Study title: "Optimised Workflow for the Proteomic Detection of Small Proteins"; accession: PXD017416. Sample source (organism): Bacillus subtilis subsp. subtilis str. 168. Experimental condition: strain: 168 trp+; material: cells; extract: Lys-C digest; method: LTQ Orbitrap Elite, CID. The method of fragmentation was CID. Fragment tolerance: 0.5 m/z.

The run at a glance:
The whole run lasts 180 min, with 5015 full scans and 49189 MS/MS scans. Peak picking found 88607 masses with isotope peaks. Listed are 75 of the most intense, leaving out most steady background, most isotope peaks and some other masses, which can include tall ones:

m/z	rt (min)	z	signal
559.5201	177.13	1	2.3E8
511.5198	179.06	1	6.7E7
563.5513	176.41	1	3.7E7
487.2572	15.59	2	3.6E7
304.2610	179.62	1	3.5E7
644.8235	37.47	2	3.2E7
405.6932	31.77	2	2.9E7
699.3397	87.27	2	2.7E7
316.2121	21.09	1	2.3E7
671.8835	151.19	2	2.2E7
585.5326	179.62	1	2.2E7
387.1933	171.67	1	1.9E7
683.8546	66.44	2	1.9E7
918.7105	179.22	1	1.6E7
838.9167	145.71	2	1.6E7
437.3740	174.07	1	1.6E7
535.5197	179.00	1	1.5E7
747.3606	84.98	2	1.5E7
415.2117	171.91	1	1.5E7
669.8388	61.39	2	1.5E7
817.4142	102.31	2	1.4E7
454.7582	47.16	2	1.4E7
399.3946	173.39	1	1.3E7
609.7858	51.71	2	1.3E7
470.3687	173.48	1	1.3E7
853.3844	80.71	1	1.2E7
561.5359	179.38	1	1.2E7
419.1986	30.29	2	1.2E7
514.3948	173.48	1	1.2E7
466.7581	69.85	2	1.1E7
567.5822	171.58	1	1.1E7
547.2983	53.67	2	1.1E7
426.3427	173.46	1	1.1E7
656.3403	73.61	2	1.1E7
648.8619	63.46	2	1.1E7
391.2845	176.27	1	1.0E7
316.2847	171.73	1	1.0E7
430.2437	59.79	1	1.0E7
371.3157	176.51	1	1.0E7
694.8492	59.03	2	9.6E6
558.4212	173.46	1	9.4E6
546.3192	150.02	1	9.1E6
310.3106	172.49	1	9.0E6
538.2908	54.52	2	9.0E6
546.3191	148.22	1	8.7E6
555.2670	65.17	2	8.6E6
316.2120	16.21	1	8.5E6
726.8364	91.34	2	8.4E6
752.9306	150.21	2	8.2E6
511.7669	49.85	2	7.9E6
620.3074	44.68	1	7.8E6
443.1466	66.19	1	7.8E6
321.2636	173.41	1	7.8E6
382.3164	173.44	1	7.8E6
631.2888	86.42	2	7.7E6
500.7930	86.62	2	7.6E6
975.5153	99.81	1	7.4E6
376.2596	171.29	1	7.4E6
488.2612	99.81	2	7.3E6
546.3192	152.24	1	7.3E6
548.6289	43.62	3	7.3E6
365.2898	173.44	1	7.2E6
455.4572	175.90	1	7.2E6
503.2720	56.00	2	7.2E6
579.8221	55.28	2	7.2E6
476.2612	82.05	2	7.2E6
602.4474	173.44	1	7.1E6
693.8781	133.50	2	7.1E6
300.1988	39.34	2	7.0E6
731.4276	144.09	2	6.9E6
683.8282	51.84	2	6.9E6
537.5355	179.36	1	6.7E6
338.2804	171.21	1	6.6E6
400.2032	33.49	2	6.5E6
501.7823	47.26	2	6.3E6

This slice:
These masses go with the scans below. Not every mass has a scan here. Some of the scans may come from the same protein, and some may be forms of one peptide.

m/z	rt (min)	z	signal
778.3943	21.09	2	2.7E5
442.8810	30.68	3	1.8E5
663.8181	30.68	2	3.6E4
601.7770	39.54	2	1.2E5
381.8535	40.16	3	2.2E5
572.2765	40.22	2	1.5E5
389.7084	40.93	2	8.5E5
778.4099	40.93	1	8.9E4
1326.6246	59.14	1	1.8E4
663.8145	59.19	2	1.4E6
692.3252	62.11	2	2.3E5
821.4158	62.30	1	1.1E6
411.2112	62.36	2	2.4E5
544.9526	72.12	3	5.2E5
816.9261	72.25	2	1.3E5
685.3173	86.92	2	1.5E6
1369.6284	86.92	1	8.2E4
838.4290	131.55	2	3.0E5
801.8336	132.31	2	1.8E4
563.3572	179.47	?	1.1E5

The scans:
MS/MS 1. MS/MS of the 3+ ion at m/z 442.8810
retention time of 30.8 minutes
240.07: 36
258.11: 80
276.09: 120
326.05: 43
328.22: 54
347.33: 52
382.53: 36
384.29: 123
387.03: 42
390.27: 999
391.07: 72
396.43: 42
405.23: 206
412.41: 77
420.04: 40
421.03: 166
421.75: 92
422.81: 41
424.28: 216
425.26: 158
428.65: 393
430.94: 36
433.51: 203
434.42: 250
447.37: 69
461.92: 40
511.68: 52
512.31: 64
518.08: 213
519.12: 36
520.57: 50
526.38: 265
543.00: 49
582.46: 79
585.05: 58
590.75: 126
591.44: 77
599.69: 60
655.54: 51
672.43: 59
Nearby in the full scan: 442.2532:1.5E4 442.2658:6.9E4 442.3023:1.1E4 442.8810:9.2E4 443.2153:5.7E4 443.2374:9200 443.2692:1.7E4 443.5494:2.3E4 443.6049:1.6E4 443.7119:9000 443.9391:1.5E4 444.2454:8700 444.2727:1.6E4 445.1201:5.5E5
Candidate: [+43.0058]-DERVEHLEEK [probable, 85%]
Protein: Acetoin:2,6-dichlorophenolindophenol oxidoreductase subunit alpha (acoA, O31404)
Labelled peaks:
* 258.11 = y2-H2O
* 276.09 = y2
* 390.27 = y9^3
* 405.23 = y3
* 518.08 = y4
* 519.12 = y4+i
* 526.38 = b8^2
* 590.75 = b9^2
* 672.43 = b5

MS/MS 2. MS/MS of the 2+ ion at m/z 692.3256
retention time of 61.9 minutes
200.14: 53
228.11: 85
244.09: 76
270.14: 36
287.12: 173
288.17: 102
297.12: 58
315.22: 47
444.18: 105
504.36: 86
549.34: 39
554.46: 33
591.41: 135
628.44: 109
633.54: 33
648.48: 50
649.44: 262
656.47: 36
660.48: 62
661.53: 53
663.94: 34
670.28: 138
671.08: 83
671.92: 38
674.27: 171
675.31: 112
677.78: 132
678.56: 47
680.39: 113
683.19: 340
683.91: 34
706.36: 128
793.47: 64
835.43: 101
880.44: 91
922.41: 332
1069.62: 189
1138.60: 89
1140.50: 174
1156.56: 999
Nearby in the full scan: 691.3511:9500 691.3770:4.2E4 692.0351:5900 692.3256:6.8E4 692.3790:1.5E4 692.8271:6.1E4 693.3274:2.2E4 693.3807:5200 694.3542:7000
Candidate: [+57.0215]-AVSFSEDSPYPK [favoured, 65%]
Protein: Acetoin:2,6-dichlorophenolindophenol oxidoreductase subunit alpha (acoA, O31404), if the peptide is right
Labelled peaks:
* 200.14 = a2
* 228.11 = b2
* 244.09 = y2
* 287.12 = a3
* 297.12 = b3-H2O
* 315.22 = b3
* 444.18 = b4-H2O
* 504.36 = y4
* 549.34 = b5
* 591.41 = y5
* 628.44 = y11^2
* 660.48 = b6-H2O
* 683.19 = prec-H2O^2
* 706.36 = y6
* 793.47 = b7
* 835.43 = y7
* 880.44 = b8
* 922.41 = y8
* 1069.62 = y9
* 1138.60 = y10-H2O
* 1140.50 = b10
* 1156.56 = y10

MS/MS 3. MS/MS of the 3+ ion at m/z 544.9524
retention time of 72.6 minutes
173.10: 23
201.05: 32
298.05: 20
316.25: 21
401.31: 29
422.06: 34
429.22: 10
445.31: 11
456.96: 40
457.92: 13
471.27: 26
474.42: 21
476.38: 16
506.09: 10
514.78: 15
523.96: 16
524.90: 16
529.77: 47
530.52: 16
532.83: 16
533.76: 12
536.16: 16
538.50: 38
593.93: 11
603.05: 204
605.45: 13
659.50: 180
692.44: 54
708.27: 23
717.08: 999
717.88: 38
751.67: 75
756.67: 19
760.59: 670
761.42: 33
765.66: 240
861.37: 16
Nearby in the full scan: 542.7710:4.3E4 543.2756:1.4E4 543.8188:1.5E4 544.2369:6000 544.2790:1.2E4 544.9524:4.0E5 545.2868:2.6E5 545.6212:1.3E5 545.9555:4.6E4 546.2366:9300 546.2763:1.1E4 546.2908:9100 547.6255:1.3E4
Candidate: LSDIEQRVSESIEK [secure, 99%]
Protein: Acetoin:2,6-dichlorophenolindophenol oxidoreductase subunit alpha (acoA, O31404)
Labelled peaks:
* 173.10 = a2
* 201.05 = b2
* 316.25 = b3
* 401.31 = a4
* 422.06 = b7^2
* 471.27 = b8^2
* 474.42 = y8^2
* 538.50 = y9^2
* 603.05 = y10^2
* 659.50 = y11^2
* 692.44 = y6
* 717.08 = y12^2
* 751.67 = y13-H2O^2
* 760.59 = y13^2

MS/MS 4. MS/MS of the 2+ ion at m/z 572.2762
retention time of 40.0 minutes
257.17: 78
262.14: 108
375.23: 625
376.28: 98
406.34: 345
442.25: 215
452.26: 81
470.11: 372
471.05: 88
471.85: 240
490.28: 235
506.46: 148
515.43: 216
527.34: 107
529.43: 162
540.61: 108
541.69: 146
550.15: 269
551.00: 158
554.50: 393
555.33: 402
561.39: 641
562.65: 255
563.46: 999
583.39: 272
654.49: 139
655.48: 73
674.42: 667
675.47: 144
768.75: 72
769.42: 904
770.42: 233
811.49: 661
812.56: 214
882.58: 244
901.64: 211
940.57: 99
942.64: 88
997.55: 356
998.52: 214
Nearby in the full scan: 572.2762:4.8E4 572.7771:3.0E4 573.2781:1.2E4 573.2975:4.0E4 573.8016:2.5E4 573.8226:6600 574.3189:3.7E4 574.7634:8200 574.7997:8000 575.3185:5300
Candidate: GGSMHIADLDK [secure, 99%]
Protein: Acetoin:2,6-dichlorophenolindophenol oxidoreductase subunit alpha (acoA, O31404)
Labelled peaks:
* 262.14 = y2
* 375.23 = y3
* 376.28 = y3+i
* 406.34 = y7^2
* 452.26 = b5-H2O
* 470.11 = b5
* 471.05 = b5+i
* 471.85 = y8^2
* 490.28 = y4
* 506.46 = y9-H2O^2
* 515.43 = y9^2
* 561.39 = y5
* 563.46 = prec-H2O^2
* 583.39 = b6
* 654.49 = b7
* 655.48 = b7+i
* 674.42 = y6
* 675.47 = y6+i
* 769.42 = b8
* 770.42 = b8+i
* 811.49 = y7
* 812.56 = y7+i
* 882.58 = b9
* 942.64 = y8
* 997.55 = b10
* 998.52 = b10+i

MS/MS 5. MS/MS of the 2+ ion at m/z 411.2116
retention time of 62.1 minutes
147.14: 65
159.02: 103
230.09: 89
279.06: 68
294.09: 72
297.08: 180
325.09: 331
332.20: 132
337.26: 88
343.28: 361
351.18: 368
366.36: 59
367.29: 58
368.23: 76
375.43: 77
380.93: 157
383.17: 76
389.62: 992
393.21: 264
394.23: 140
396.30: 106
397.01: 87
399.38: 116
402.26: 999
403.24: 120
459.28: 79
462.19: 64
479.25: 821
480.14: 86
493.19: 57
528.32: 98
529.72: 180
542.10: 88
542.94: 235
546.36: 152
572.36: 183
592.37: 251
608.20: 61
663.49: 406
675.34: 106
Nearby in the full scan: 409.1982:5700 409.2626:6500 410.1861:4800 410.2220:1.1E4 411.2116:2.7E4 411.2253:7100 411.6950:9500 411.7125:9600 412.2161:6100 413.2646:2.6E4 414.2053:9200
Candidate: [+43.0058]-DAIQGFK [probable, 90%]
Protein: Acetoin:2,6-dichlorophenolindophenol oxidoreductase subunit alpha (acoA, O31404)
Labelled peaks:
* 147.14 = y1
* 159.02 = b1
* 230.09 = b2
* 294.09 = y2
* 325.09 = b3-H2O
* 332.20 = y6^2
* 343.28 = b3
* 351.18 = y3
* 402.26 = prec-H2O^2
* 462.19 = y4-NH3
* 479.25 = y4
* 480.14 = y4+i
* 528.32 = b5
* 592.37 = y5
* 663.49 = y6
* 675.34 = b6

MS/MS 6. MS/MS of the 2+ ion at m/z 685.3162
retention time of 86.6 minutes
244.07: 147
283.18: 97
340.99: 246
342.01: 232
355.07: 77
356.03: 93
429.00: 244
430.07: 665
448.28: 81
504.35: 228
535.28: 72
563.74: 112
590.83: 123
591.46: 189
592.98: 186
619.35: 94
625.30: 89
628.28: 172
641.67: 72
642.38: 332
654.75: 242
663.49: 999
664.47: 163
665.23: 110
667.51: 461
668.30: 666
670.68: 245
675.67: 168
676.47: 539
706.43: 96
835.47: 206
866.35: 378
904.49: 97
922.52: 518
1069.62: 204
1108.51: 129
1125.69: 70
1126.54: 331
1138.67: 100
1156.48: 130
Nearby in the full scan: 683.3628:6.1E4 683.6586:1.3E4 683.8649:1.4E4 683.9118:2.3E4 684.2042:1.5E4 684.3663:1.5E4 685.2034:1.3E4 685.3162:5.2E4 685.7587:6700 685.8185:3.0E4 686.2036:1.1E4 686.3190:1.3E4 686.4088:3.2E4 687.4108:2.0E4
Candidate: [+43.0058]-AVSFSEDSPYPK [probable, 90%]
Protein: Acetoin:2,6-dichlorophenolindophenol oxidoreductase subunit alpha (acoA, O31404)
Labelled peaks:
* 244.07 = y2
* 283.18 = b3-H2O
* 448.28 = b4
* 504.35 = y4
* 535.28 = b5
* 591.46 = y5
* 628.28 = y11^2
* 676.47 = prec-H2O^2
* 706.43 = y6
* 835.47 = y7
* 866.35 = b8
* 904.49 = y8-H2O
* 922.52 = y8
* 1069.62 = y9
* 1108.51 = b10-H2O
* 1126.54 = b10
* 1138.67 = y10-H2O
* 1156.48 = y10

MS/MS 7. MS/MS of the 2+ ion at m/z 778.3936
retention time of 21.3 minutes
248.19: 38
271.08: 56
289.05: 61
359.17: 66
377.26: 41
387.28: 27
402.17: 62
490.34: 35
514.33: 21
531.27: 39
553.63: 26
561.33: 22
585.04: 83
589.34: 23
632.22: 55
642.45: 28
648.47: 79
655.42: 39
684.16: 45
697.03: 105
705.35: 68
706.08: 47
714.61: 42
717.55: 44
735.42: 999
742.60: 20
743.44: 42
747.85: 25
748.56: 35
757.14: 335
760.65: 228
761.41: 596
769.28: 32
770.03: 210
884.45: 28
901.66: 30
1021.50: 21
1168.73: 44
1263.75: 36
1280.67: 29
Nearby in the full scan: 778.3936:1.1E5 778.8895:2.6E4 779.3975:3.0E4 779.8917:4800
Candidate: [+43.0058]-TKDERVEHLEEK [probable, 85%]
Protein: Acetoin:2,6-dichlorophenolindophenol oxidoreductase subunit alpha (acoA, O31404)
Labelled peaks:
* 387.28 = y3-H2O
* 585.04 = y9^2
* 642.45 = y10^2
* 884.45 = b7-NH3
* 1168.73 = y9
* 1263.75 = b10-NH3
* 1280.67 = b10

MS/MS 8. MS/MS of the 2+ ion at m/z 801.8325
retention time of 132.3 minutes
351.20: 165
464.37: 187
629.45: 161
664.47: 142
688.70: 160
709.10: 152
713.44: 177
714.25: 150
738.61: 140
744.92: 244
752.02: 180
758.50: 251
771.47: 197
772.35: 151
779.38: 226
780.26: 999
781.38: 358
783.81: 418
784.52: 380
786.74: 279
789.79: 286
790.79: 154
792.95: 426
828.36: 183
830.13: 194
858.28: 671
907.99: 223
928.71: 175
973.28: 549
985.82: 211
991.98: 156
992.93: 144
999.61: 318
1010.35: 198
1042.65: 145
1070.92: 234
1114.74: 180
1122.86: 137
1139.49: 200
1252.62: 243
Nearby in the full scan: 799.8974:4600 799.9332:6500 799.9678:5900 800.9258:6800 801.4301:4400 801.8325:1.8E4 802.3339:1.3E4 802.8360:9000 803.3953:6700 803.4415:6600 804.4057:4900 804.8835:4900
Candidate: [+43.0058]-GC[+57.0215]DLDGM[+15.9949]MAEIFGK [uncertain, 60%]; or [+43.0058]-GC[+57.0215]DLDGMM[+15.9949]AEIFGK [outside chance, 25%]
The fragments leave the site open.
Protein: Acetoin:2,6-dichlorophenolindophenol oxidoreductase subunit alpha (acoA, O31404), if the peptide is right
Labelled peaks (first sequence):
* 351.20 = y3
* 464.37 = y4
* 664.47 = y6
* 752.02 = y13^2
* 792.95 = prec-H2O^2
* 999.61 = y9
* 1010.35 = b9
* 1114.74 = y10
* 1139.49 = b10
* 1252.62 = b11

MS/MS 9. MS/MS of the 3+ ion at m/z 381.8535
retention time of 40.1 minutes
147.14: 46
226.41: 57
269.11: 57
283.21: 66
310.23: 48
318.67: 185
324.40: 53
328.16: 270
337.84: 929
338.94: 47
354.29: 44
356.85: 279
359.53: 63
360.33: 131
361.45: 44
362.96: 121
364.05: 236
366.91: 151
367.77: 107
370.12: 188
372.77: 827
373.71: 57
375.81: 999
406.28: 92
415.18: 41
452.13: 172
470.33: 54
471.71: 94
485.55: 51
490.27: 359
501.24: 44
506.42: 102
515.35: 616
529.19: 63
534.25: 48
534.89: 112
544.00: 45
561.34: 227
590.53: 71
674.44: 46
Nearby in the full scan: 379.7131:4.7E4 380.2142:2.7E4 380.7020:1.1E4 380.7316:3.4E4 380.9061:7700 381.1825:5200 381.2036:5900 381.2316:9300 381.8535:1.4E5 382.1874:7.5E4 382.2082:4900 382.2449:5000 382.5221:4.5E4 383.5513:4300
Same neutral mass as scan 4, at another charge and at about the same time. Recurring here: that scan's b5, y4, y5, y6, y7^2, y8^2 and y9^2.
Candidate: GGSMHIADLDK [secure, 99%]
Protein: Acetoin:2,6-dichlorophenolindophenol oxidoreductase subunit alpha (acoA, O31404)
Labelled peaks:
* 147.14 = y1
* 318.67 = b7-H2O^2
* 337.84 = y6^2
* 362.96 = y10^3
* 375.81 = prec-H2O^3
* 406.28 = y7^2
* 452.13 = b5-H2O
* 470.33 = b5
* 471.71 = y8^2
* 490.27 = y4
* 506.42 = y9-H2O^2
* 515.35 = y9^2
* 534.89 = y10-H2O^2
* 544.00 = y10^2
* 561.34 = y5
* 674.44 = y6

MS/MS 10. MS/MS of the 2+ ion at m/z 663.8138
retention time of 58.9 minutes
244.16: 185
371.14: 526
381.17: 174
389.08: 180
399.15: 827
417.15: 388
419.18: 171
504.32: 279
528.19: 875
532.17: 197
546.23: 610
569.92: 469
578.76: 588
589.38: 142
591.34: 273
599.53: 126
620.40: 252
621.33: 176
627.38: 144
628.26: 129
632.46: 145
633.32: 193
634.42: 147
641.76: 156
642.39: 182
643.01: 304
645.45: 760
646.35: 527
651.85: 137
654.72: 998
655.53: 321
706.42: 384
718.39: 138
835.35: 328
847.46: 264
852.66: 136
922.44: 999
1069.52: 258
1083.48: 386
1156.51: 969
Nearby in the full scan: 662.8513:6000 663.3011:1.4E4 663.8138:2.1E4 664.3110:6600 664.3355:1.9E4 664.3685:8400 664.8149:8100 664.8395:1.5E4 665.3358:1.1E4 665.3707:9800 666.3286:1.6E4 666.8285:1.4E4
Compared with scan 6, this peptide measures about 43.00 Da lighter. Recurring here: that scan's y2, y4, y5, y6, y7, y8, y9 and y10. Shifted by that mass: that scan's b10 to 1083.48.
Candidate: AVSFSEDSPYPK [secure, 99%]
Protein: Acetoin:2,6-dichlorophenolindophenol oxidoreductase subunit alpha (acoA, O31404)
Labelled peaks:
* 244.16 = y2
* 504.32 = y4
* 578.76 = y10^2
* 591.34 = y5
* 621.33 = b6
* 654.72 = prec-H2O^2
* 706.42 = y6
* 718.39 = b7-H2O
* 835.35 = y7
* 922.44 = y8
* 1069.52 = y9
* 1083.48 = b10
* 1156.51 = y10

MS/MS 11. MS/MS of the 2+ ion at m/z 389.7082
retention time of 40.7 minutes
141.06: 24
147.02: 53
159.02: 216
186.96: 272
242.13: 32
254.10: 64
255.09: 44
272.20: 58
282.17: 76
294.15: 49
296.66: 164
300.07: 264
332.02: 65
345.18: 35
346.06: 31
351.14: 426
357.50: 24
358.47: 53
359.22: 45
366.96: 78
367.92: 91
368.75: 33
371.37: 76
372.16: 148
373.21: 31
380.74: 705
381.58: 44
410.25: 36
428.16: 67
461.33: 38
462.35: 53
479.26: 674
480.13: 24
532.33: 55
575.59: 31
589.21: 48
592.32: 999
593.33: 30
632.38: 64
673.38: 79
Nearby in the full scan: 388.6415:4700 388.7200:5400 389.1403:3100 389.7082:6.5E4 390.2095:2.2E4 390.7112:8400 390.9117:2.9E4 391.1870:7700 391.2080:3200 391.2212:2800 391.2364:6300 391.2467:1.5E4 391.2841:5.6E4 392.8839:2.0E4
Relative to scan 5, this peptide measures about 43.01 Da lighter. Recurring here: that scan's y1, y2, y3, y4 and y5. Moved by the same mass: scan 5's b2 to 186.96, b3 to 300.07, b6 to 632.38.
Candidate: DAIQGFK [secure, 99%]
Protein: Acetoin:2,6-dichlorophenolindophenol oxidoreductase subunit alpha (acoA, O31404)
Labelled peaks:
* 147.02 = y1
* 159.02 = a2
* 186.96 = b2
* 272.20 = a3
* 282.17 = b3-H2O
* 294.15 = y2
* 296.66 = y5^2
* 300.07 = b3
* 351.14 = y3
* 380.74 = prec-H2O^2
* 410.25 = b4-H2O
* 428.16 = b4
* 479.26 = y4
* 480.13 = y4+i
* 592.32 = y5
* 593.33 = y5+i
* 632.38 = b6

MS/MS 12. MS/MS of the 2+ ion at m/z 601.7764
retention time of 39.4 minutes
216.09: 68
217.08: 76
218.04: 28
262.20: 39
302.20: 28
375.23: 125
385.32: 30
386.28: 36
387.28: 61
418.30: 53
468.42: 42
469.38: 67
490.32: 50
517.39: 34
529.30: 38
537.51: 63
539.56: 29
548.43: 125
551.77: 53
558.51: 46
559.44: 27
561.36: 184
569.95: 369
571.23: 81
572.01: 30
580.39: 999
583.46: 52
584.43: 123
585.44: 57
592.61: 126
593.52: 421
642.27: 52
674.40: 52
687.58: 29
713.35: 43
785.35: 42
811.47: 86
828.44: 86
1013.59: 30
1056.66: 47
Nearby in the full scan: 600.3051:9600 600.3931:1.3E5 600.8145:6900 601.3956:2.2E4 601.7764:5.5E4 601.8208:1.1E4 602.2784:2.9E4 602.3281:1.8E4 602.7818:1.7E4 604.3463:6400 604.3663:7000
Relative to scan 9, the neutral mass is about 59.00 Da heavier. The peaks in common include that scan's y4, y5 and y6. Shifted by that mass: that scan's b5 to 529.30.
Candidate: [+43.0058]-GGSM[+15.9949]HIADLDK [probable, 85%]
Protein: Acetoin:2,6-dichlorophenolindophenol oxidoreductase subunit alpha (acoA, O31404)
Labelled peaks:
* 217.08 = a3
* 262.20 = y2
* 375.23 = y3
* 490.32 = y4
* 529.30 = b5
* 551.77 = y10^2
* 561.36 = y5
* 592.61 = prec-H2O^2
* 642.27 = b6
* 674.40 = y6
* 713.35 = b7
* 811.47 = y7
* 828.44 = b8

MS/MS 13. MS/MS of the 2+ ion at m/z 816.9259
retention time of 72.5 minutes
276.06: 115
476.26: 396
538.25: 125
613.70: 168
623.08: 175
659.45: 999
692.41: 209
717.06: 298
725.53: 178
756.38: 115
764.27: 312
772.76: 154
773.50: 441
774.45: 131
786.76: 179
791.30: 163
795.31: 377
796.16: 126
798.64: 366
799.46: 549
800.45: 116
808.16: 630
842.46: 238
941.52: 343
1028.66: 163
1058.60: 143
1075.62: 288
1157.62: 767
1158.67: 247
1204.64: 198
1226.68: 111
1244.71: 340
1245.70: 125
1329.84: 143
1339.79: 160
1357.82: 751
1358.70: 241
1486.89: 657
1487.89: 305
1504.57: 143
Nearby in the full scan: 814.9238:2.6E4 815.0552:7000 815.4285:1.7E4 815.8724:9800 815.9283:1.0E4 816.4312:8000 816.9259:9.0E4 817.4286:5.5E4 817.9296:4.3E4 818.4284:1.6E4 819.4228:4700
Same neutral mass as scan 3, in a different charge state and at about the same time. Recurring here: scan 3's y6, y9^2, y11^2 and y12^2.
Candidate: LSDIEQRVSESIEK [secure, 99%]
Protein: Acetoin:2,6-dichlorophenolindophenol oxidoreductase subunit alpha (acoA, O31404)
Labelled peaks:
* 276.06 = y2
* 476.26 = y4
* 538.25 = y9^2
* 623.08 = b11^2
* 659.45 = y11^2
* 692.41 = y6
* 717.06 = y12^2
* 808.16 = prec-H2O^2
* 842.46 = b7
* 941.52 = b8
* 1028.66 = b9
* 1058.60 = y9-NH3
* 1075.62 = y9
* 1157.62 = b10
* 1158.67 = b10+i
* 1204.64 = y10
* 1226.68 = b11-H2O
* 1244.71 = b11
* 1245.70 = b11+i
* 1339.79 = b12-H2O
* 1357.82 = b12
* 1358.70 = b12+i
* 1486.89 = b13
* 1487.89 = b13+i

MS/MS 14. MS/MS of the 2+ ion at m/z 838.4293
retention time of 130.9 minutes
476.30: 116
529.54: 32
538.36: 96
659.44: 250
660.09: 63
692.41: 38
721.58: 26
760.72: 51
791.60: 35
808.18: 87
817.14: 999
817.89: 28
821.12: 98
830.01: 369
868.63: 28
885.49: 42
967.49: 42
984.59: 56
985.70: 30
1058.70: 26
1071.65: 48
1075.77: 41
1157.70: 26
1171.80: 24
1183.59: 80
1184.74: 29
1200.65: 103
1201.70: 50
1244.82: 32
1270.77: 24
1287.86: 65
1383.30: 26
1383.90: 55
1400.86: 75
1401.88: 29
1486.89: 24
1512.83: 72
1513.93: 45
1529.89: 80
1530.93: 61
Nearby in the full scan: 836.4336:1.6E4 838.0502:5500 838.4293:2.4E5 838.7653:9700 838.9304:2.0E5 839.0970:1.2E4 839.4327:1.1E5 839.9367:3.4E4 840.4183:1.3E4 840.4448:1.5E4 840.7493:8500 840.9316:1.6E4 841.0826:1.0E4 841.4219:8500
Compared with scan 13, the neutral mass is about 43.01 Da heavier. Recurring here: scan 13's y4, y6, y9, y9^2 and y11^2. Shifted by that mass: scan 13's b7 to 885.49, b8 to 984.59, b9 to 1071.65, b10 to 1200.65, b12 to 1400.86.
Candidate: [+43.0058]-LSDIEQRVSESIEK [probable, 90%]
Protein: Acetoin:2,6-dichlorophenolindophenol oxidoreductase subunit alpha (acoA, O31404)
Labelled peaks:
* 476.30 = y4
* 538.36 = y9^2
* 659.44 = y11^2
* 692.41 = y6
* 791.60 = y7
* 868.63 = b7-NH3
* 885.49 = b7
* 967.49 = b8-NH3
* 984.59 = b8
* 985.70 = b8+i
* 1058.70 = y9-NH3
* 1071.65 = b9
* 1075.77 = y9
* 1183.59 = b10-NH3
* 1184.74 = b10-NH3+i
* 1200.65 = b10
* 1201.70 = b10+i
* 1270.77 = b11-NH3
* 1383.90 = b12-NH3
* 1400.86 = b12
* 1401.88 = b12+i
* 1512.83 = b13-NH3
* 1513.93 = b13-NH3+i
* 1529.89 = b13
* 1530.93 = b13+i

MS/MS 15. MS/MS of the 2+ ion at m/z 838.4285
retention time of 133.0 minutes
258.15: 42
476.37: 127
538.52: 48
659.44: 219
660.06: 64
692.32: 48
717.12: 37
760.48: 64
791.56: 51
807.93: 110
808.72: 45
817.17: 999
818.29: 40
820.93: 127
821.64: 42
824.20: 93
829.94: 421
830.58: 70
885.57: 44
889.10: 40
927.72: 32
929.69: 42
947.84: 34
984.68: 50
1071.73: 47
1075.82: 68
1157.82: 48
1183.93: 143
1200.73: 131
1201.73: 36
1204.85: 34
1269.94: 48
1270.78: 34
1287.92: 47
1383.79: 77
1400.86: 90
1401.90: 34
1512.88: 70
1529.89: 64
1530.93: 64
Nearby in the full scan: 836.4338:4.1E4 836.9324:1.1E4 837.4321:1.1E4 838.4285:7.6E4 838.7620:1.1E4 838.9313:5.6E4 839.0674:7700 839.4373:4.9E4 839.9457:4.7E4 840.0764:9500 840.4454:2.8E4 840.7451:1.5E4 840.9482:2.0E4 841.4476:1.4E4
The same precursor as scan 14, but 2 min later. The peaks in common include that scan's b10, b12, b13, y4, y7, y9, y9^2 and y11^2.
Candidate: [+43.0058]-LSDIEQRVSESIEK [probable, 90%]
Protein: Acetoin:2,6-dichlorophenolindophenol oxidoreductase subunit alpha (acoA, O31404)
Labelled peaks:
* 476.37 = y4
* 538.52 = y9^2
* 659.44 = y11^2
* 717.12 = y12^2
* 760.48 = y13^2
* 791.56 = y7
* 885.57 = b7
* 929.69 = y8-H2O
* 984.68 = b8
* 1071.73 = b9
* 1075.82 = y9
* 1200.73 = b10
* 1201.73 = b10+i
* 1204.85 = y10
* 1287.92 = b11
* 1383.79 = b12-NH3
* 1400.86 = b12
* 1401.90 = b12+i
* 1512.88 = b13-NH3
* 1529.89 = b13
* 1530.93 = b13+i

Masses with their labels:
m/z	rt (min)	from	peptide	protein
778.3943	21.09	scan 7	[+43.0058]-TKDERVEHLEEK	acoA
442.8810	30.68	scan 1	[+43.0058]-DERVEHLEEK	acoA
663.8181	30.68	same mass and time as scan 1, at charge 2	[+43.0058]-DERVEHLEEK	acoA
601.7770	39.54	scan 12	[+43.0058]-GGSM[+15.9949]HIADLDK	acoA
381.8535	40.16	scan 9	GGSMHIADLDK	acoA
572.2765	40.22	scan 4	GGSMHIADLDK	acoA
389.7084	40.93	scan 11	DAIQGFK	acoA
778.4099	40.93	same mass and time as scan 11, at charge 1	DAIQGFK	acoA
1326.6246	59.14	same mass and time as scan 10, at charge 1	AVSFSEDSPYPK	acoA
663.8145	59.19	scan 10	AVSFSEDSPYPK	acoA
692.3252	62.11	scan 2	[+57.0215]-AVSFSEDSPYPK (uncertain)	acoA, if the peptide is right
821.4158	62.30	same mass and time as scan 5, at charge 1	[+43.0058]-DAIQGFK	acoA
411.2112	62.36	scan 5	[+43.0058]-DAIQGFK	acoA
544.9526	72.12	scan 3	LSDIEQRVSESIEK	acoA
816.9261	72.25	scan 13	LSDIEQRVSESIEK	acoA
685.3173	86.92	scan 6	[+43.0058]-AVSFSEDSPYPK	acoA
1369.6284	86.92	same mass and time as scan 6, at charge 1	[+43.0058]-AVSFSEDSPYPK	acoA
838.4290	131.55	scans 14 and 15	[+43.0058]-LSDIEQRVSESIEK	acoA
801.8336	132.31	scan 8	[+43.0058]-GC[+57.0215]DLDGM[+15.9949]MAEIFGK (uncertain)	acoA, if the peptide is right
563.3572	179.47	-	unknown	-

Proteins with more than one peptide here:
- Scans 1, 3, 4, 5, 6, 7, 9, 10, 11, 12, 13, 14 and 15: 6 peptides of Acetoin:2,6-dichlorophenolindophenol oxidoreductase subunit alpha (acoA, O31404). These scans cover residues 105-115, 261-279 and 291-316 of its 333 residues. Scans 2 and 8 may belong here too.